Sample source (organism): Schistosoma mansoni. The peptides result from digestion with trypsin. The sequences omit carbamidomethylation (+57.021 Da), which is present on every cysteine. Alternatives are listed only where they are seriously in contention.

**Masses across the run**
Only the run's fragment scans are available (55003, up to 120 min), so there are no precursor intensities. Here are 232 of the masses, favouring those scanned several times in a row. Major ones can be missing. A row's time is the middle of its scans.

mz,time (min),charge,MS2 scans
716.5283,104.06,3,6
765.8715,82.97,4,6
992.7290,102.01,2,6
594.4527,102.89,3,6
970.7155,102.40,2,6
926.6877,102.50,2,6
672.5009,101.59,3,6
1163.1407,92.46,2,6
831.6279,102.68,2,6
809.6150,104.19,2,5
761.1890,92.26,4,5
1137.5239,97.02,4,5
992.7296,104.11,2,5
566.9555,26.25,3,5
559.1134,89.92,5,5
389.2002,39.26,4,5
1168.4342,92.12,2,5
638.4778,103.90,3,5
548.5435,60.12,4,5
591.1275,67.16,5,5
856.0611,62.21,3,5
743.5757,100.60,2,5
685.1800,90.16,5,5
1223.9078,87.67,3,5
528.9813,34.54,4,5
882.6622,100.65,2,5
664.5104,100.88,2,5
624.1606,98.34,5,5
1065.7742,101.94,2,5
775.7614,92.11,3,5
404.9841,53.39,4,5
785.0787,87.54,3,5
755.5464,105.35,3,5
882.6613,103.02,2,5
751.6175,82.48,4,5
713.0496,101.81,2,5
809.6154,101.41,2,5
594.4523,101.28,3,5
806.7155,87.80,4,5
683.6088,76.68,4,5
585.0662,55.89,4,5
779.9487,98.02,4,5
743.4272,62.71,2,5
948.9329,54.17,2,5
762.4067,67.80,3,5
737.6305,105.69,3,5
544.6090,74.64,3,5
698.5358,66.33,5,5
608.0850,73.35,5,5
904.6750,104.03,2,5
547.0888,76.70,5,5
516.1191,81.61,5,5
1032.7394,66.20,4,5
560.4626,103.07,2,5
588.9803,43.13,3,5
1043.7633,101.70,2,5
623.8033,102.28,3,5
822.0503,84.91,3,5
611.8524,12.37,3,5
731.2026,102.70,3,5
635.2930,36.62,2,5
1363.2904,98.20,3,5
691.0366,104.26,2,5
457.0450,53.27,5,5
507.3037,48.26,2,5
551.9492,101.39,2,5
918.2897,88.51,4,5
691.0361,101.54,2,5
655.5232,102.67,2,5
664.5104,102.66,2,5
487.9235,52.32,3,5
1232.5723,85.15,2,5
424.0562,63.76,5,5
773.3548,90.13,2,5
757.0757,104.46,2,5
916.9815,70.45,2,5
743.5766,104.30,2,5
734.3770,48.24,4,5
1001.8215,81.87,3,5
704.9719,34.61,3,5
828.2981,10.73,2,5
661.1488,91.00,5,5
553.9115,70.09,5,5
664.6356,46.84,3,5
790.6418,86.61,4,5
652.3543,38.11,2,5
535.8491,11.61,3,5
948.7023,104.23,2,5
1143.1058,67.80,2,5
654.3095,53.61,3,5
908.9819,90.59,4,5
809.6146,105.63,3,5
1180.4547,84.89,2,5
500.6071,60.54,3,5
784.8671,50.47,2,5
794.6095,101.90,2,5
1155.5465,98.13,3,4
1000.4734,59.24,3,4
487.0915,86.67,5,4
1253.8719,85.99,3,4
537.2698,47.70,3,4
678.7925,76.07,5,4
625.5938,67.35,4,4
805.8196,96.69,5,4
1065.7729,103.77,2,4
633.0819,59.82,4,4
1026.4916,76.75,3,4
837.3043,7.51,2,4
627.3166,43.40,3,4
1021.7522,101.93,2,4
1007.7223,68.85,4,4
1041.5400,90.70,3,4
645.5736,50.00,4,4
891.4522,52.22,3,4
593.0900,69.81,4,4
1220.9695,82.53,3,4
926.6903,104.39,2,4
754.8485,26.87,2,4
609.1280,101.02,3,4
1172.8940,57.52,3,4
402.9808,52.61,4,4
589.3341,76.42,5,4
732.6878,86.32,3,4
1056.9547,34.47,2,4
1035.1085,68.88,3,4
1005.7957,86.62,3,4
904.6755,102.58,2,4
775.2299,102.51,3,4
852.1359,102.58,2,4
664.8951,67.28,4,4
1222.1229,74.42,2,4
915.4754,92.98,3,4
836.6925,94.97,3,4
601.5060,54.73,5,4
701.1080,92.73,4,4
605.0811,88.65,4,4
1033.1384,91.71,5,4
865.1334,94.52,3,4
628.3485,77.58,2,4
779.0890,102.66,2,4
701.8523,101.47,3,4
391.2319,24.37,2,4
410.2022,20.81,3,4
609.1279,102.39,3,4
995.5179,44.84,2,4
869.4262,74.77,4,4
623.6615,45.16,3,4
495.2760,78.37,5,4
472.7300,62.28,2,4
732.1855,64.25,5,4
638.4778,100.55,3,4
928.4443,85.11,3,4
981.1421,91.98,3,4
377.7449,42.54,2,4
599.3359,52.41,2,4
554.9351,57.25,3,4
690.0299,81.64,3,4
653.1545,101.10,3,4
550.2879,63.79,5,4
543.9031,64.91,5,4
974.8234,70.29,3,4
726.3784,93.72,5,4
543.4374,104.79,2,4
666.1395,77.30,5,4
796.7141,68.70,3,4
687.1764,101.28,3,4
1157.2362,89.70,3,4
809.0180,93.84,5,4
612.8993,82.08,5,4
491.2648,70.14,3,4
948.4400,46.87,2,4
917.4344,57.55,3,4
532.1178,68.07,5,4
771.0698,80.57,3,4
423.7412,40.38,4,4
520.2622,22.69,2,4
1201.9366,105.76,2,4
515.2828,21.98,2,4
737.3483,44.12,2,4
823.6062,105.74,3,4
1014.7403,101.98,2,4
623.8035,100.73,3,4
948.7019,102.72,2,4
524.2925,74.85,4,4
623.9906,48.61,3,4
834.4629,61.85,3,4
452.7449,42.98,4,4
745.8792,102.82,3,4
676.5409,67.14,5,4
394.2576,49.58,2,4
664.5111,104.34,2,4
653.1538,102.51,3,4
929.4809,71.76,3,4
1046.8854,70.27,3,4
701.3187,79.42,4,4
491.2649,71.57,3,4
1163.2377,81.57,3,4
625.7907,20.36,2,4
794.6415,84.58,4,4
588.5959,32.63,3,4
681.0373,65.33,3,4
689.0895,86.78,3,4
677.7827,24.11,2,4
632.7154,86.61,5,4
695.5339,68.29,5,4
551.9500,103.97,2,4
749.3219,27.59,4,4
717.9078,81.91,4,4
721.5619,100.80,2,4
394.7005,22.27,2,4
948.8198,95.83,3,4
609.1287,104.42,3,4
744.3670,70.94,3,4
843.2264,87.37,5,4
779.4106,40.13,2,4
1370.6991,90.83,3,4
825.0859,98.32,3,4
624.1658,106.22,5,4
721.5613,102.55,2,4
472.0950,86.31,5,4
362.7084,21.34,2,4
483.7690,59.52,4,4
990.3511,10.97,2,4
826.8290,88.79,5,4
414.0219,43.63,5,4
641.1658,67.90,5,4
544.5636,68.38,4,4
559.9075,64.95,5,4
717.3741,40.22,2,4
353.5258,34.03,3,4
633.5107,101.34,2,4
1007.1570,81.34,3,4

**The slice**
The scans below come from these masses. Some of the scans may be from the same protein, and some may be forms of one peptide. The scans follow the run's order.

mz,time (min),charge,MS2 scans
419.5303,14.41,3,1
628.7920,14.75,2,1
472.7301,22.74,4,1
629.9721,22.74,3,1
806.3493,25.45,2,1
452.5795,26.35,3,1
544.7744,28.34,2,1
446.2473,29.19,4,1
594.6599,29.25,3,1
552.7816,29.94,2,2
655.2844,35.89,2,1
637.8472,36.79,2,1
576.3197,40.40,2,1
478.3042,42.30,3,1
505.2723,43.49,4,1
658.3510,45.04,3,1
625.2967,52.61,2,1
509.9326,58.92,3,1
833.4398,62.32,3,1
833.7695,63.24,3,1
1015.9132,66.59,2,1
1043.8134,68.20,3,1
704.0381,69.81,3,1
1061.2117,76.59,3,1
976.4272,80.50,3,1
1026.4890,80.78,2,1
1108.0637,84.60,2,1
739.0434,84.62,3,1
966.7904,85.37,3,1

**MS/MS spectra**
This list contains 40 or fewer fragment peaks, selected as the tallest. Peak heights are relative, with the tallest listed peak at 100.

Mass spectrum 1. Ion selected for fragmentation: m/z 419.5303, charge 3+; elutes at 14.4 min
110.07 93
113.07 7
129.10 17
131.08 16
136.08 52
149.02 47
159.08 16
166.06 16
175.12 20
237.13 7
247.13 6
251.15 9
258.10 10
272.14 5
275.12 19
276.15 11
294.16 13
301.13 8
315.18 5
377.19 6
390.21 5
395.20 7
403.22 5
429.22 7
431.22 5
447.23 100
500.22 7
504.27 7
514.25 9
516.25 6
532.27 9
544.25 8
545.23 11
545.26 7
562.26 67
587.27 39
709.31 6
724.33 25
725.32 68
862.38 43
Call: TGVHHYN[Deamidated]GTNR - confident
Matched peaks: 110.07 (immonium H); 131.08 (a2); 136.08 (immonium Y); 159.08 (b2); 175.12 (y1); 237.13 (int(VH)); 247.13 (int(HH-CO)); 272.14 (y2-NH3); 275.12 (int(HH)); 294.16 (int(GVH)); 301.13 (int(HY)); 377.19 (b4-H2O); 390.21 (y3); 395.20 (b4); 429.22 (y4-H2O); 431.22 (int(GVHH)); 447.23 (y4); 500.22 (y8++); 504.27 (a5); 514.25 (b5-H2O); 532.27 (b5); 544.25 (y5-H2O); 545.23 (y5-NH3); 562.26 (y5); 725.32 (y6); 862.38 (y7)

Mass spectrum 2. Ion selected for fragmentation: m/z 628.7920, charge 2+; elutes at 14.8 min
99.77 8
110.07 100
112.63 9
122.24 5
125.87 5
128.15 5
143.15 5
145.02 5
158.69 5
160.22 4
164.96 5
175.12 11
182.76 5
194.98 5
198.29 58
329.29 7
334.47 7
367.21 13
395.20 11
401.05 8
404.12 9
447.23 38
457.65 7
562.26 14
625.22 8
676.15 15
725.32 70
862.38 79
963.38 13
The same neutral mass as scan 1, at another charge and at about the same time. Recurring here: scan 1's b4, y1, y4, y5, y6 and y7.
Call: TGVHHYN[Deamidated]GTNR - confident
Matched peaks: 110.07 (immonium H); 175.12 (y1); 367.21 (a4); 395.20 (b4); 447.23 (y4); 562.26 (y5); 725.32 (y6); 862.38 (y7)

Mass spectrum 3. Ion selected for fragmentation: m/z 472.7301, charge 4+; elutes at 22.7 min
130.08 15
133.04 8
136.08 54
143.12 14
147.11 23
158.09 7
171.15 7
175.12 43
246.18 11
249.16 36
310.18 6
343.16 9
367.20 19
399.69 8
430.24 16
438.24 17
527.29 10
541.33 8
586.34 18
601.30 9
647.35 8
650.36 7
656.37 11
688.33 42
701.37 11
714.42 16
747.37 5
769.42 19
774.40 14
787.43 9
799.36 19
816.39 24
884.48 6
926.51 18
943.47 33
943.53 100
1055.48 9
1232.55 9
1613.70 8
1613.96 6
Call: LKDAIDCQNEDRPASR - probable
Matched peaks: 133.04 (immonium C(cam)); 158.09 (y1-NH3); 175.12 (y1); 399.69 (b7-H2O++); 430.24 (y4); 541.33 (b5); 586.34 (y5); 656.37 (b6); 701.37 (y6); 799.36 (b7-NH3); 816.39 (b7); 1055.48 (y9-NH3); 1232.55 (y10)

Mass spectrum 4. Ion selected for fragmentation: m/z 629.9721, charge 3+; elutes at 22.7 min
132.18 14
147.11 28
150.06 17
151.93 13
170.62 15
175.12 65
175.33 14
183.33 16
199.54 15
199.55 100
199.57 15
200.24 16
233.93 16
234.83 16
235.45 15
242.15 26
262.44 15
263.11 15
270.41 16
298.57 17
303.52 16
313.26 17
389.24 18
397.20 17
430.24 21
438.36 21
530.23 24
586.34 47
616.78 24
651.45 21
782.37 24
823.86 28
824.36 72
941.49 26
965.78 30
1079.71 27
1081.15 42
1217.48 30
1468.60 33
The same neutral mass as scan 3, in a different charge state and at about the same time. Recurring here: that scan's y1, y4 and y5.
Call: LKDAIDCQNEDRPASR - probable
Matched peaks: 175.12 (y1); 430.24 (y4); 586.34 (y5); 616.78 (y10++); 823.86 (y14++)

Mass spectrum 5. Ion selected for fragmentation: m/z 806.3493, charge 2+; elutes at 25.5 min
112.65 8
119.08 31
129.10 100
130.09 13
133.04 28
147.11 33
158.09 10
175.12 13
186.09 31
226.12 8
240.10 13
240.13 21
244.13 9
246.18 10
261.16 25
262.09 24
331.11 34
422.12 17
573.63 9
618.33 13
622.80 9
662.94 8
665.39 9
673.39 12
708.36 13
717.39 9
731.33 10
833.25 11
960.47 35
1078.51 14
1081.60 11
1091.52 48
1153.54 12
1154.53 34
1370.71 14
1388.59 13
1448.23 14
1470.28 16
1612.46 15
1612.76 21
Call: TCCVMGADVGGDKNK - confident
Matched peaks: 129.10 (y1-H2O); 130.09 (y1-NH3); 133.04 (immonium C(cam)); 147.11 (y1); 244.13 (y2-NH3); 261.16 (y2); 262.09 (b2); 422.12 (b3); 618.33 (y6); 717.39 (y7); 960.47 (y10); 1091.52 (y11)

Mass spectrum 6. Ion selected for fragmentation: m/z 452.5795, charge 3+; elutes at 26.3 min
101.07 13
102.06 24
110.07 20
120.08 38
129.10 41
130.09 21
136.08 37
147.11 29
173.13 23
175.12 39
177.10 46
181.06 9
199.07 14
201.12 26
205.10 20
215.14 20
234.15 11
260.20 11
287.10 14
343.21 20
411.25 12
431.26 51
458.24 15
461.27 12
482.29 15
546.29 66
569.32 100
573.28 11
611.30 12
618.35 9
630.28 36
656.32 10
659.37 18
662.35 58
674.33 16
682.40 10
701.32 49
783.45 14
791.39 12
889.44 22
Call: KGGAMQTISAVHR - confident
Matched peaks: 101.07 (immonium Q); 110.07 (immonium H); 175.12 (y1); 411.25 (y3); 482.29 (y4); 569.32 (y5); 573.28 (b6); 656.32 (b7-H2O); 674.33 (b7); 682.40 (y6); 783.45 (y7)

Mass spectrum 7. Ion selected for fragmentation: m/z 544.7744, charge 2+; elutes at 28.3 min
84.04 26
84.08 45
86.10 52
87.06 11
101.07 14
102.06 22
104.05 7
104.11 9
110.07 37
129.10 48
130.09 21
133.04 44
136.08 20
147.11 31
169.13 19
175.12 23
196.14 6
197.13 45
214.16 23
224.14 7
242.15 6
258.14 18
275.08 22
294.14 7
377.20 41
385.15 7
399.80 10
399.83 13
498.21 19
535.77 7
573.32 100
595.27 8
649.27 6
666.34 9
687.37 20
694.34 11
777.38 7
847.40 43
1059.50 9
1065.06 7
Call: QLCNPVTEK - confident
Matched peaks: 84.04 (immonium E-H2O); 84.08 (immonium K-NH3); 86.10 (immonium L/I); 87.06 (immonium N); 101.07 (a1); 102.06 (immonium E); 129.10 (y1-H2O); 130.09 (y1-NH3); 133.04 (immonium C(cam)); 147.11 (y1); 169.13 (int(PV-CO)); 197.13 (int(PV)); 214.16 (a2); 224.14 (b2-H2O); 242.15 (b2); 258.14 (y2-H2O); 275.08 (int(CN)); 377.20 (y3); 385.15 (b3-NH3); 498.21 (b4-H2O); 535.77 (parent-H2O++); 573.32 (y5); 595.27 (b5-H2O); 687.37 (y6); 694.34 (b6-H2O); 847.40 (y7)

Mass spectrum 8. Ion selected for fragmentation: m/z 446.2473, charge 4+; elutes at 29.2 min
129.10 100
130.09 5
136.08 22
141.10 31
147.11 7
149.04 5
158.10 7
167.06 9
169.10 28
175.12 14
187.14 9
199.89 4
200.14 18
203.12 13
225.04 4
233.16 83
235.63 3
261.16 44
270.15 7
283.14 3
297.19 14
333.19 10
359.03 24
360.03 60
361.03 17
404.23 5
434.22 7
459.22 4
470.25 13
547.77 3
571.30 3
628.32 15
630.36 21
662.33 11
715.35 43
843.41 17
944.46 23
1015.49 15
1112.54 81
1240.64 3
Call: IFIPAKPATQSGTHGTR - confident
Matched peaks: 141.10 (int(PA-CO)); 169.10 (int(PA)); 175.12 (y1); 200.14 (int(AK)); 233.16 (a2); 235.63 (y4++); 261.16 (b2); 270.15 (int(PAT)); 297.19 (int(PAK)); 333.19 (y3); 470.25 (y4); 547.77 (y11-H2O++); 571.30 (y5); 628.32 (y6); 715.35 (y7); 843.41 (y8); 944.46 (y9); 1015.49 (y10); 1112.54 (y11); 1240.64 (y12)

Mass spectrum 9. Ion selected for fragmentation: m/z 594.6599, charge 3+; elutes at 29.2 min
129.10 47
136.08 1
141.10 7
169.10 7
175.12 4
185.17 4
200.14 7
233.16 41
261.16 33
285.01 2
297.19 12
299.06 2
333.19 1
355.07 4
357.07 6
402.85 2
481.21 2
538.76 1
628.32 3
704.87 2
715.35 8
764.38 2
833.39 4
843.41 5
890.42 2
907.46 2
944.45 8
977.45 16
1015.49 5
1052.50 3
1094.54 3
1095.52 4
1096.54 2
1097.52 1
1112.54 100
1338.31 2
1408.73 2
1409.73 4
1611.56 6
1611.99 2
The same neutral mass as scan 8, at another charge and at about the same time. The peaks in common include that scan's y1, y3, y6, y7, y8, y9, y10 and y11.
Call: IFIPAKPATQSGTHGTR - confident
Matched peaks: 141.10 (int(PA-CO)); 169.10 (int(PA)); 175.12 (y1); 200.14 (int(AK)); 233.16 (a2); 261.16 (b2); 297.19 (int(PAK)); 333.19 (y3); 628.32 (y6); 704.87 (y14++); 715.35 (y7); 843.41 (y8); 944.45 (y9); 1015.49 (y10); 1094.54 (y11-H2O); 1095.52 (y11-NH3); 1112.54 (y11); 1408.73 (y14)

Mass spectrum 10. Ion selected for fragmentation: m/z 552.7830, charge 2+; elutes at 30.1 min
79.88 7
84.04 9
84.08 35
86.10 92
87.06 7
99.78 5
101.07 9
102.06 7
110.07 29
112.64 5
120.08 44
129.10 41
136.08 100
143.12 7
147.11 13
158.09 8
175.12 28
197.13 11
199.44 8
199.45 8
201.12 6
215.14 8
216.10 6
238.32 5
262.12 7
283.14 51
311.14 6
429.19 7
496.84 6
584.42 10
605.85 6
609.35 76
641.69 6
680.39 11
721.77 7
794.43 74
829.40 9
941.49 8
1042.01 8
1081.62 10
Call: YFNAPSHIR - confident
Matched peaks: 86.10 (immonium L/I); 87.06 (immonium N); 110.07 (immonium H); 120.08 (immonium F); 136.08 (immonium Y); 158.09 (y1-NH3); 175.12 (y1); 262.12 (int(FN)); 283.14 (a2); 311.14 (b2); 609.35 (y5); 680.39 (y6); 794.43 (y7); 941.49 (y8)

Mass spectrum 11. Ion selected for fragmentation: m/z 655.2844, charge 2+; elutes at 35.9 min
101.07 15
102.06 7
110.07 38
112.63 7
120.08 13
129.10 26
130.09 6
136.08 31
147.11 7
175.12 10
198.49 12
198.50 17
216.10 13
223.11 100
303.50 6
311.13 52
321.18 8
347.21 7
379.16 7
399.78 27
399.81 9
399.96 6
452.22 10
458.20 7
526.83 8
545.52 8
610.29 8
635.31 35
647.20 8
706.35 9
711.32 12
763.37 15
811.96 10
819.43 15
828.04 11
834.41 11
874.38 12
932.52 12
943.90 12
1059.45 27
Call: SYGGAYCVMSSK - confident
Matched peaks: 129.10 (y1-H2O); 130.09 (y1-NH3); 136.08 (immonium Y); 147.11 (y1); 223.11 (a2); 321.18 (y3); 452.22 (y4); 711.32 (y6); 874.38 (y7); 1059.45 (y10)

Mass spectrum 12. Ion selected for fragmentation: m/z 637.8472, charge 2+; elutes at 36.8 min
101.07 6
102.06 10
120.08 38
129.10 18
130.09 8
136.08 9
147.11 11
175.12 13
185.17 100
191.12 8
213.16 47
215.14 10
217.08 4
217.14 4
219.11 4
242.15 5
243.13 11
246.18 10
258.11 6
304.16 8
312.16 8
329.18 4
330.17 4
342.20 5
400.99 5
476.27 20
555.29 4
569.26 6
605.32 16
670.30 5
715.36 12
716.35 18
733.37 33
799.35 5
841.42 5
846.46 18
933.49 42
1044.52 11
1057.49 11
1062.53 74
Call: VLESIQETEVK - confident
Matched peaks: 101.07 (immonium Q); 102.06 (immonium E); 129.10 (y1-H2O); 130.09 (y1-NH3); 147.11 (y1); 185.17 (a2); 213.16 (b2); 215.14 (int(LE-CO)); 217.08 (int(ES)); 242.15 (int(IQ)); 243.13 (int(LE)); 246.18 (y2); 258.11 (int(QE)); 312.16 (int(LES-H2O)); 329.18 (int(SIQ)); 330.17 (int(LES)); 342.20 (b3); 476.27 (y4); 605.32 (y5); 715.36 (y6-H2O); 716.35 (y6-NH3); 733.37 (y6); 846.46 (y7); 933.49 (y8); 1044.52 (y9-H2O); 1062.53 (y9)

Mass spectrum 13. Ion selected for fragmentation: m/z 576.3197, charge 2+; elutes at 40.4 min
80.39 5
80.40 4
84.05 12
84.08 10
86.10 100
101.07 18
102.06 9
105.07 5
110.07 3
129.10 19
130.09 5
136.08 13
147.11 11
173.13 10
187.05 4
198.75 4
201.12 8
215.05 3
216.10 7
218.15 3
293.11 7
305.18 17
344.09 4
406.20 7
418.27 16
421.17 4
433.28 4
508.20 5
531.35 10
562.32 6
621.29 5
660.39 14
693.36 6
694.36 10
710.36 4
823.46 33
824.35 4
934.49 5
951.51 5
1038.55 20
Call: ISQYEIISAK - confident
Matched peaks: 84.05 (immonium E-H2O); 84.08 (immonium K-NH3); 86.10 (immonium L/I); 101.07 (immonium Q); 102.06 (immonium E); 129.10 (y1-H2O); 130.09 (y1-NH3); 136.08 (immonium Y); 147.11 (y1); 173.13 (a2); 201.12 (b2); 216.10 (int(SQ)); 218.15 (y2); 293.11 (int(YE)); 305.18 (y3); 406.20 (int(YEI)); 418.27 (y4); 421.17 (int(QYE)); 508.20 (int(SQYE)); 531.35 (y5); 621.29 (b5); 660.39 (y6); 823.46 (y7); 934.49 (b8); 951.51 (y8); 1038.55 (y9)

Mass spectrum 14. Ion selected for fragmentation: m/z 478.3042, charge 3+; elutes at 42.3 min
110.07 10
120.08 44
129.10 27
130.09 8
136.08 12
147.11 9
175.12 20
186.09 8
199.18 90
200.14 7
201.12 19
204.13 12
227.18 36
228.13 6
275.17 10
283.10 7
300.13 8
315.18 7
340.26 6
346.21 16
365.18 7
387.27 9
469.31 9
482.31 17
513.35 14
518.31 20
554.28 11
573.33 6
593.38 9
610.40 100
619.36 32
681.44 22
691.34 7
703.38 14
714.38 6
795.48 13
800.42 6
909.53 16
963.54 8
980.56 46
Call: LIIIANNAPPLRK - confident
Matched peaks: 129.10 (y1-H2O); 130.09 (y1-NH3); 147.11 (y1); 186.09 (int(AN)); 199.18 (a2); 200.14 (y3-NH3++); 227.18 (b2); 300.13 (int(ANN)); 340.26 (b3); 513.35 (y4); 593.38 (y5-NH3); 610.40 (y5); 681.44 (y6); 795.48 (y7); 909.53 (y8); 963.54 (y9-NH3); 980.56 (y9)

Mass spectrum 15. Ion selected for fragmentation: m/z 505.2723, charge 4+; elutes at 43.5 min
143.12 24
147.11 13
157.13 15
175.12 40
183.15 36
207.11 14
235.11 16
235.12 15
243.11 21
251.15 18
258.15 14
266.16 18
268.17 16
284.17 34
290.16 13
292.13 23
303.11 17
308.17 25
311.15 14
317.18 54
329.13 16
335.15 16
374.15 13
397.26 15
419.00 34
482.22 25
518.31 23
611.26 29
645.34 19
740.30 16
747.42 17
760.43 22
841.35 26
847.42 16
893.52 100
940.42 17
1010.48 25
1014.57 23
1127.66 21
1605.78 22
Call: MNGAYAPIGIHPSNVVIHK - probable
Matched peaks: 147.11 (y1); 243.11 (int(NGA)); 266.16 (y7+++); 268.17 (int(PIG)); 284.17 (y2); 292.13 (int(GAY)); 303.11 (b3); 308.17 (int(GIH)); 374.15 (b4); 397.26 (y3); 518.31 (int(PIGIH)); 893.52 (y8)
Looks chimeric with: FDTDKDNKISIEEFCR, 4+, precursor 504.99. Ions: 175.12 (y1); 335.15 (y2); 482.22 (y3); 611.26 (y4); 740.30 (y5); 940.42 (y7)

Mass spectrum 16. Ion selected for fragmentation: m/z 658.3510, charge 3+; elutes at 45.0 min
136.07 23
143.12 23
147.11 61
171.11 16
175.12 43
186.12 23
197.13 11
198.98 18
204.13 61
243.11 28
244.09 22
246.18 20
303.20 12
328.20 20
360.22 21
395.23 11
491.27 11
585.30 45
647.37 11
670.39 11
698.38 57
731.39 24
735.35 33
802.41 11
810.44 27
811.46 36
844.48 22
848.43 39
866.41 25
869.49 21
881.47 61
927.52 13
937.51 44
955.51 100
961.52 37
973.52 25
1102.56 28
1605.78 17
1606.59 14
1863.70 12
Call: REELGLIGSHAYSVTGVGK - confident
Matched peaks: 136.07 (immonium Y); 143.12 (int(LG-CO)); 147.11 (y1); 171.11 (int(LG)); 186.12 (y2-H2O); 204.13 (y2); 303.20 (y3); 360.22 (y4); 585.30 (b5); 647.37 (y7); 670.39 (a6); 698.38 (b6); 810.44 (y8); 881.47 (y9); 927.52 (a9); 937.51 (b9-H2O); 955.51 (b9)

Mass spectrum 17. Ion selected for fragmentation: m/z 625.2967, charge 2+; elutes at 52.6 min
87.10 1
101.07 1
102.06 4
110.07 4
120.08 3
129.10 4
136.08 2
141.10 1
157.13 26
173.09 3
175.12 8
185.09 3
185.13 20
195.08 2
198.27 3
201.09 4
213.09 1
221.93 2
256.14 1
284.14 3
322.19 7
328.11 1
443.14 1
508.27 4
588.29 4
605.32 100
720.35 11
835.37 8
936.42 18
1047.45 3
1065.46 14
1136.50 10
Call: LAETDDPWFR - confident
Matched peaks: 102.06 (immonium E); 120.08 (immonium F); 157.13 (a2); 173.09 (int(AE-CO)); 175.12 (y1); 185.09 (int(DP-CO)); 185.13 (b2); 201.09 (int(AE)); 213.09 (int(DP)); 256.14 (int(PW-CO)); 284.14 (int(PW)); 322.19 (y2); 328.11 (int(DDP)); 508.27 (y3); 588.29 (y4-NH3); 605.32 (y4); 720.35 (y5); 835.37 (y6); 936.42 (y7); 1047.45 (y8-H2O); 1065.46 (y8); 1136.50 (y9)

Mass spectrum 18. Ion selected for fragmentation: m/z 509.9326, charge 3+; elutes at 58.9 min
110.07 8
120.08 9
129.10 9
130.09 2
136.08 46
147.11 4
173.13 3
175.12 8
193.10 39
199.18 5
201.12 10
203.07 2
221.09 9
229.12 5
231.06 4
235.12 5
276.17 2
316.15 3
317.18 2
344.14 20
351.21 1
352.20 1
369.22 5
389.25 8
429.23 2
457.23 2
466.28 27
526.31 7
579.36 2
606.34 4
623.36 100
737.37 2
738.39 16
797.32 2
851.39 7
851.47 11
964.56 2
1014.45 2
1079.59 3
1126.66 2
Call: GYIDDIIDPHLTR - confident
Matched peaks: 110.07 (immonium H); 136.08 (immonium Y); 175.12 (y1); 193.10 (a2); 201.12 (int(ID-CO)); 203.07 (int(DD-CO)); 221.09 (b2); 229.12 (int(ID)); 231.06 (int(DD)); 235.12 (int(PH)); 276.17 (y2); 344.14 (int(IDD)); 352.20 (int(HLT)); 389.25 (y3); 457.23 (int(IDDI)); 526.31 (y4); 606.34 (y5-NH3); 623.36 (y5); 738.39 (y6); 851.47 (y7); 964.56 (y8); 1079.59 (y9)

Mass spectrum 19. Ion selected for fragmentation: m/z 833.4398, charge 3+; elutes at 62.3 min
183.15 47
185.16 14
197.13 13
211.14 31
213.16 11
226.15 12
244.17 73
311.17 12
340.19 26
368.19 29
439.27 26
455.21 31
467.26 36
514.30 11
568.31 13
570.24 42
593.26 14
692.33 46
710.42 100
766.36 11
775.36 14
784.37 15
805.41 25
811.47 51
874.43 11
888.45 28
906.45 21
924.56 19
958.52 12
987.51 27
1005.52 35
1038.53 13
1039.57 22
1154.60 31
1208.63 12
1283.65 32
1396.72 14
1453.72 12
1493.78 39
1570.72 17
Call: FSKDDVITVPLEDDLTPVNGVPK - confident
Matched peaks: 183.15 (int(PL-CO)); 185.16 (int(VI-CO)); 197.13 (int(VP)); 211.14 (int(PL)); 213.16 (int(VI)); 226.15 (y2-H2O); 244.17 (y2); 311.17 (int(PVN)); 340.19 (int(PLE)); 368.19 (int(PVNG)); 455.21 (int(PLED)); 467.26 (int(PVNGV)); 514.30 (y5); 570.24 (int(PLEDD)); 593.26 (b5); 692.33 (b6); 710.42 (y7); 805.41 (b7); 811.47 (y8); 888.45 (b8-H2O); 906.45 (b8); 924.56 (y9); 987.51 (b9-H2O); 1005.52 (b9); 1039.57 (y10); 1154.60 (y11); 1283.65 (y12); 1396.72 (y13); 1493.78 (y14)

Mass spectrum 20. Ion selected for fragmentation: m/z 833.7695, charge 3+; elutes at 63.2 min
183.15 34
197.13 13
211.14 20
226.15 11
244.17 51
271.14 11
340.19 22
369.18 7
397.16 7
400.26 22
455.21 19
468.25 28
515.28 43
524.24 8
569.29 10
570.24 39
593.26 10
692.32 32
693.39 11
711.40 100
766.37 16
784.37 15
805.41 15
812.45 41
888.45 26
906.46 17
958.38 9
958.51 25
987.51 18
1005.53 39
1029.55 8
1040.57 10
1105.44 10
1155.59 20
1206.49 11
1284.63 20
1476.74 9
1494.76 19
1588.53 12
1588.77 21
Compared with scan 19, the neutral mass is about 0.99 Da heavier. Shared peaks include scan 19's b5, b6, b7, b8, b9 and y2. Shifted by that mass: that scan's y5 to 515.28, y7 to 711.40, y8 to 812.45, y10 to 1040.57, y11 to 1155.59.
Call: FSKDDVITVPLEDDLTPVN[Deamidated]GVPK - confident
Matched peaks: 183.15 (int(PL-CO)); 197.13 (int(VP)); 211.14 (int(PL)); 226.15 (y2-H2O); 244.17 (y2); 340.19 (int(PLE)); 369.18 (int(PVN[Deamidated]G)); 400.26 (y4); 455.21 (int(PLED)); 468.25 (int(PVN[Deamidated]GV)); 515.28 (y5); 569.29 (y11-H2O++); 570.24 (int(PLEDD)); 593.26 (b5); 692.32 (b6); 711.40 (y7); 805.41 (b7); 812.45 (y8); 888.45 (b8-H2O); 906.46 (b8); 987.51 (b9-H2O); 1005.53 (b9); 1040.57 (y10); 1155.59 (y11); 1284.63 (y12); 1476.74 (y14-H2O); 1494.76 (y14)

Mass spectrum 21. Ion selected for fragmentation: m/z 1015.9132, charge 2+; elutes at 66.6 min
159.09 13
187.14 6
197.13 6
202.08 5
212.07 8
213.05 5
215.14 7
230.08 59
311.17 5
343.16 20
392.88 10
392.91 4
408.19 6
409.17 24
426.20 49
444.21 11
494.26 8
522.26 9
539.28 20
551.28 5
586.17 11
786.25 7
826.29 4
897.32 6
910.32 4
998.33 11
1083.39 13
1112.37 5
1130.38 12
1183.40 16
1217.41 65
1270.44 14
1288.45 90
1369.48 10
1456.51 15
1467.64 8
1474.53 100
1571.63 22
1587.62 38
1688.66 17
Call: LTQSMTNESCTGPDSSCR - unlikely
Matched peaks: 187.14 (a2); 197.13 (b2-H2O); 215.14 (b2); 1369.48 (y12); 1688.66 (y15)

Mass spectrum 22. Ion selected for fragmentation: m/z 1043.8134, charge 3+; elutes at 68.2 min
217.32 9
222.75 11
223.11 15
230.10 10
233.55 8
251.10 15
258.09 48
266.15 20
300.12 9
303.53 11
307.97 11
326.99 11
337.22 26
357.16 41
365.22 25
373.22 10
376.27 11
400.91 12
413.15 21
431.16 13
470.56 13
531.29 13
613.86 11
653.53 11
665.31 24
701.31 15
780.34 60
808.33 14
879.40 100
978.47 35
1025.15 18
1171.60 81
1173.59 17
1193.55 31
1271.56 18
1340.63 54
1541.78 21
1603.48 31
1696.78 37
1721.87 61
Call: SYISNTTDSTSLYPCVFNTVVDSSESQK - probable
Matched peaks: 223.11 (a2); 251.10 (b2); 357.16 (int(PCV)); 665.31 (y6); 780.34 (y7); 879.40 (y8); 978.47 (y9); 1340.63 (y12); 1696.78 (y15)

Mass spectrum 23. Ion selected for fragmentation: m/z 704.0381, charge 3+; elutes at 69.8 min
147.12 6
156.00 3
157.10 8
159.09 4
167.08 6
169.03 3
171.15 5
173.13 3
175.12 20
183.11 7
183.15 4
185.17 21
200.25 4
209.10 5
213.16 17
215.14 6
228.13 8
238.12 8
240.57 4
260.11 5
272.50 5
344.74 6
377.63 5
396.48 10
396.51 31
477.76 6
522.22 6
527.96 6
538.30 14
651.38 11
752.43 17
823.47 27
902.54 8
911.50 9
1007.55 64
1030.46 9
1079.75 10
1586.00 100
Call: VIVCQFEINPSATLYSLR - probable
Matched peaks: 175.12 (y1); 185.17 (a2); 213.16 (b2); 538.30 (y4); 651.38 (y5); 752.43 (y6); 823.47 (y7); 1007.55 (y9)

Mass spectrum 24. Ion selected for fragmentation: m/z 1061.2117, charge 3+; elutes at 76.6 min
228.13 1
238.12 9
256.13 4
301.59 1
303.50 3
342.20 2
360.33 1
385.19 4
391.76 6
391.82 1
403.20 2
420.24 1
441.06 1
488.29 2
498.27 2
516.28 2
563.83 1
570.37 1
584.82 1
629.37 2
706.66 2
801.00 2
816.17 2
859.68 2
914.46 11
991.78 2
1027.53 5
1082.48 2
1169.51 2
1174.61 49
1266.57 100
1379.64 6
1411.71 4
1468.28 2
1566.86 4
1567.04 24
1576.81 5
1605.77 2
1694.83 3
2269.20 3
Call: REVTLEADLFPGTFILIPSTYNSNQEAR - probable
Matched peaks: 238.12 (int(PGT-H2O)); 256.13 (int(PGT)); 403.20 (int(FPGT)); 516.28 (int(PGTFI)); 914.46 (b8); 1027.53 (b9); 1082.48 (y9); 1169.51 (y10); 1174.61 (b10); 1266.57 (y11); 1379.64 (y12); 1411.71 (b13-H2O); 1576.81 (b14)

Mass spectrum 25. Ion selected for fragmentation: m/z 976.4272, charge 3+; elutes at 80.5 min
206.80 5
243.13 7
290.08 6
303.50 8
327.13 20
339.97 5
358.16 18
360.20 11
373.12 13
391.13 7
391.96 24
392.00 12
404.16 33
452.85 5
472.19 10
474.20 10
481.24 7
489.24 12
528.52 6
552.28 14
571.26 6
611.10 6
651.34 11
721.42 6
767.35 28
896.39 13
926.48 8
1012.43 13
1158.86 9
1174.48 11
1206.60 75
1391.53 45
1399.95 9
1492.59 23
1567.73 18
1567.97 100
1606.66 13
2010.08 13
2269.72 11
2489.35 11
Call: VCETVLPNDFFLTGCYDEFMENAR - probable
Matched peaks: 327.13 (int(PND)); 360.20 (y3); 373.12 (int(CET-H2O)); 391.13 (int(CET)); 472.19 (b4-H2O); 474.20 (int(PNDF)); 489.24 (y4); 571.26 (b5-H2O); 767.35 (y6); 896.39 (y7); 1174.48 (y9); 1391.53 (y11); 1492.59 (y12)

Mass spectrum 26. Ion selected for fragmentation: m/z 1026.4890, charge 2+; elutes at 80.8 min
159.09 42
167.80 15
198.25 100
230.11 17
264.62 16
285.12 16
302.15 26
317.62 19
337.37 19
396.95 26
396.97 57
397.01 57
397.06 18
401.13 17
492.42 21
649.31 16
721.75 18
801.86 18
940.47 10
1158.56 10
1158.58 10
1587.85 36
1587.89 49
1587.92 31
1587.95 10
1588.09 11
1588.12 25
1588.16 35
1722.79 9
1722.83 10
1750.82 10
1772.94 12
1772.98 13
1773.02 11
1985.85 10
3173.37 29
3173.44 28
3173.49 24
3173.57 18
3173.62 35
Call: RDELPDTLFASETFQWP - possible
Matched peaks: 159.09 (immonium W); 302.15 (y2); 940.47 (b8); 1158.58 (b10); 1722.83 (a15); 1750.82 (b15)

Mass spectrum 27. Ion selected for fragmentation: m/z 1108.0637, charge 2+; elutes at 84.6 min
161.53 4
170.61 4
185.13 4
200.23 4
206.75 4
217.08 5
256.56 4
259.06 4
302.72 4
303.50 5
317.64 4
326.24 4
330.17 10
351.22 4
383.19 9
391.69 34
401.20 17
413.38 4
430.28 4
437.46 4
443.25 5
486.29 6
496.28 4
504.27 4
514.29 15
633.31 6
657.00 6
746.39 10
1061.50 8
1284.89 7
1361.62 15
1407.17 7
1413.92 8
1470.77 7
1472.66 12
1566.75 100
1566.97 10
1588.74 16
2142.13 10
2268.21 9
Call: LASEILVQNWDEALEDLEK - confident
Matched peaks: 185.13 (b2); 326.24 (int(ILV)); 330.17 (int(SEI)); 383.19 (b4-H2O); 401.20 (b4); 443.25 (int(SEIL)); 486.29 (a5); 496.28 (b5-H2O); 504.27 (y4); 514.29 (b5); 633.31 (y5); 746.39 (y6); 1061.50 (y9); 1361.62 (y11); 1472.66 (y12-NH3); 1588.74 (y13)

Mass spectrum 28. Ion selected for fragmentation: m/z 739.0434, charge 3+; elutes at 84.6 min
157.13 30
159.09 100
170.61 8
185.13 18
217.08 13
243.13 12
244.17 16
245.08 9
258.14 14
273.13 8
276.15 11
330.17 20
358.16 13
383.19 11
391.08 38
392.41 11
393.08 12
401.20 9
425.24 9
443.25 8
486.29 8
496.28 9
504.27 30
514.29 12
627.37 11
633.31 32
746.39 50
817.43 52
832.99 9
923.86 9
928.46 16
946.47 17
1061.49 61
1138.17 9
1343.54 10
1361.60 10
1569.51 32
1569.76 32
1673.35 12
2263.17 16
The same neutral mass as scan 27, at another charge and at about the same time. The peaks in common include that scan's b2, b4, b5, y4, y5, y6 and y9.
Call: LASEILVQNWDEALEDLEK - confident
Matched peaks: 157.13 (a2); 159.09 (immonium W); 185.13 (b2); 217.08 (int(SE)); 243.13 (int(EI)); 244.17 (a3); 245.08 (int(DE)); 258.14 (y2-H2O); 276.15 (y2); 330.17 (int(SEI)); 358.16 (int(LED)); 383.19 (b4-H2O); 401.20 (b4); 443.25 (int(SEIL)); 486.29 (a5); 496.28 (b5-H2O); 504.27 (y4); 514.29 (b5); 627.37 (b6); 633.31 (y5); 746.39 (y6); 817.43 (y7); 928.46 (y8-H2O); 946.47 (y8); 1061.49 (y9)

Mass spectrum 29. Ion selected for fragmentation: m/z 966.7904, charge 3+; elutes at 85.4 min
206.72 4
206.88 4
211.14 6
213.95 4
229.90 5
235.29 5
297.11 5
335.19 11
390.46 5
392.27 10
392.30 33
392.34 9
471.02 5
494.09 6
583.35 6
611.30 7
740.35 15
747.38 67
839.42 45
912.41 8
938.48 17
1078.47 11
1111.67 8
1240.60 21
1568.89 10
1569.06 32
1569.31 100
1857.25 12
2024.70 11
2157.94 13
Call: WENPLM[Oxidation]GWASSGDPLSNTVVEFETSK at M+1 - unlikely; WENPLMGWASSGDP[Oxidation]LSNTVVEFETSK at M+1 - unlikely; WENP[Oxidation]LMGWASSGDPLSNTVVEFETSK at M+1 - unlikely
The fragments leave the site open.
Matched peaks (first sequence): 335.19 (y3); 611.30 (y5); 740.35 (y6); 839.42 (y7); 938.48 (y8); 1240.60 (y11)

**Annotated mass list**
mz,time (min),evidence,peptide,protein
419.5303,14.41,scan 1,TGVHHYN[Deamidated]GTNR,Large ribosomal subunit protein eL30 (G4VQR9)
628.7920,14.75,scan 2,TGVHHYN[Deamidated]GTNR,Large ribosomal subunit protein eL30 (G4VQR9)
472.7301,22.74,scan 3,LKDAIDCQNEDRPASR,Eukaryotic translation initiation factor 3 subunit E (A0A3Q0KTK9)
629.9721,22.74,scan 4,LKDAIDCQNEDRPASR,Eukaryotic translation initiation factor 3 subunit E (A0A3Q0KTK9)
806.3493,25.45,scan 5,TCCVMGADVGGDKNK,Calpain catalytic domain-containing protein (A0A5K4F2L7)
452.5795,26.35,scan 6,KGGAMQTISAVHR,Paramyosin (A0A3Q0KIL4)
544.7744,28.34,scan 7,QLCNPVTEK,Calpain catalytic domain-containing protein (A0A5K4F2L7)
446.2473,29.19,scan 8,IFIPAKPATQSGTHGTR,"NADH dehydrogenase [ubiquinone] iron-sulfur protein 4, mitochondrial (A0A3Q0KCV2)"
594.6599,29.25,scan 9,IFIPAKPATQSGTHGTR,"NADH dehydrogenase [ubiquinone] iron-sulfur protein 4, mitochondrial (A0A3Q0KCV2)"
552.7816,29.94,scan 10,YFNAPSHIR,60S ribosomal protein L26-like protein (Q15ET4)
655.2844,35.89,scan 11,SYGGAYCVMSSK,"Propionyl-CoA carboxylase beta chain, mitochondrial (A0A5K4EW40)"
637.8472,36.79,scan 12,VLESIQETEVK,Eukaryotic translation initiation factor 3 subunit E (A0A3Q0KTK9)
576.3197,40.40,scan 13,ISQYEIISAK,Calpain catalytic domain-containing protein (A0A5K4F2L7)
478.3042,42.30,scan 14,LIIIANNAPPLRK,Large ribosomal subunit protein eL30 (G4VQR9)
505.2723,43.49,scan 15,MNGAYAPIGIHPSNVVIHK,60S ribosomal protein L26-like protein (Q15ET4)
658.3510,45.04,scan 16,REELGLIGSHAYSVTGVGK,Calpain catalytic domain-containing protein (A0A5K4F2L7)
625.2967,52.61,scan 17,LAETDDPWFR,"NADH dehydrogenase [ubiquinone] iron-sulfur protein 4, mitochondrial (A0A3Q0KCV2)"
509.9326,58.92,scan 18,GYIDDIIDPHLTR,"Propionyl-CoA carboxylase beta chain, mitochondrial (A0A5K4EW40)"
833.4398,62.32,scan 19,FSKDDVITVPLEDDLTPVNGVPK,"NADH dehydrogenase [ubiquinone] iron-sulfur protein 4, mitochondrial (A0A3Q0KCV2)"
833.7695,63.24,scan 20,FSKDDVITVPLEDDLTPVN[Deamidated]GVPK,"NADH dehydrogenase [ubiquinone] iron-sulfur protein 4, mitochondrial (A0A3Q0KCV2)"
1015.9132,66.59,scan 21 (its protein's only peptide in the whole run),LTQSMTNESCTGPDSSCR (only a guess),"CUPID domain-containing protein (A0A5K4F8D7), if the peptide is right (rests on one peptide)"
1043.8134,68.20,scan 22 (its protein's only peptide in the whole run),SYISNTTDSTSLYPCVFNTVVDSSESQK,Putative oxysterol-binding protein (A0A3Q0KQM4) (rests on one peptide)
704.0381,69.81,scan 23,VIVCQFEINPSATLYSLR,Ribokinase (G4VBK5)
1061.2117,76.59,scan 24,REVTLEADLFPGTFILIPSTYNSNQEAR,Calpain catalytic domain-containing protein (A0A5K4F2L7)
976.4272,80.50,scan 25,VCETVLPNDFFLTGCYDEFMENAR,Eukaryotic translation initiation factor 3 subunit E (A0A3Q0KTK9)
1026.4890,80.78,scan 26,RDELPDTLFASETFQWP (uncertain),"Ribokinase (G4VBK5), if the peptide is right"
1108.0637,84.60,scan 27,LASEILVQNWDEALEDLEK,Eukaryotic translation initiation factor 3 subunit E (A0A3Q0KTK9)
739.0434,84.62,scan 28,LASEILVQNWDEALEDLEK,Eukaryotic translation initiation factor 3 subunit E (A0A3Q0KTK9)
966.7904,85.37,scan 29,WENPLM[Oxidation]GWASSGDPLSNTVVEFETSK at M+1 (only a guess),"NADH dehydrogenase [ubiquinone] iron-sulfur protein 4, mitochondrial (A0A3Q0KCV2), if the peptide is right"

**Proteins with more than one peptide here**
- Scans 1, 2 and 14: 2 peptides of Large ribosomal subunit protein eL30 (G4VQR9). These scans cover residues 51-63 and 75-85 of its 121 residues.
- Scans 3, 4, 12, 25, 27 and 28: 4 peptides of Eukaryotic translation initiation factor 3 subunit E (A0A3Q0KTK9). These scans cover residues 77-87, 172-206 and 317-340 of its 444 residues.
- Scans 5, 7, 13, 16 and 24: 5 peptides of Calpain catalytic domain-containing protein (A0A5K4F2L7). These scans cover residues 131-140, 336-350, 352-370, 564-591 and 641-649 of its 803 residues.
- Scans 8, 9, 17, 19 and 20: 3 peptides of NADH dehydrogenase [ubiquinone] iron-sulfur protein 4, mitochondrial (A0A3Q0KCV2). These scans cover residues 9-18, 38-60 and 70-86 of its 166 residues. Scan 29 may belong here too.
- Scans 10 and 15: 2 peptides of 60S ribosomal protein L26-like protein (Q15ET4). These scans cover residues 18-26 and 90-108 of its 142 residues.
- Scans 11 and 18: 2 peptides of Propionyl-CoA carboxylase beta chain, mitochondrial (A0A5K4EW40). These scans cover residues 429-440 and 495-507 of its 534 residues.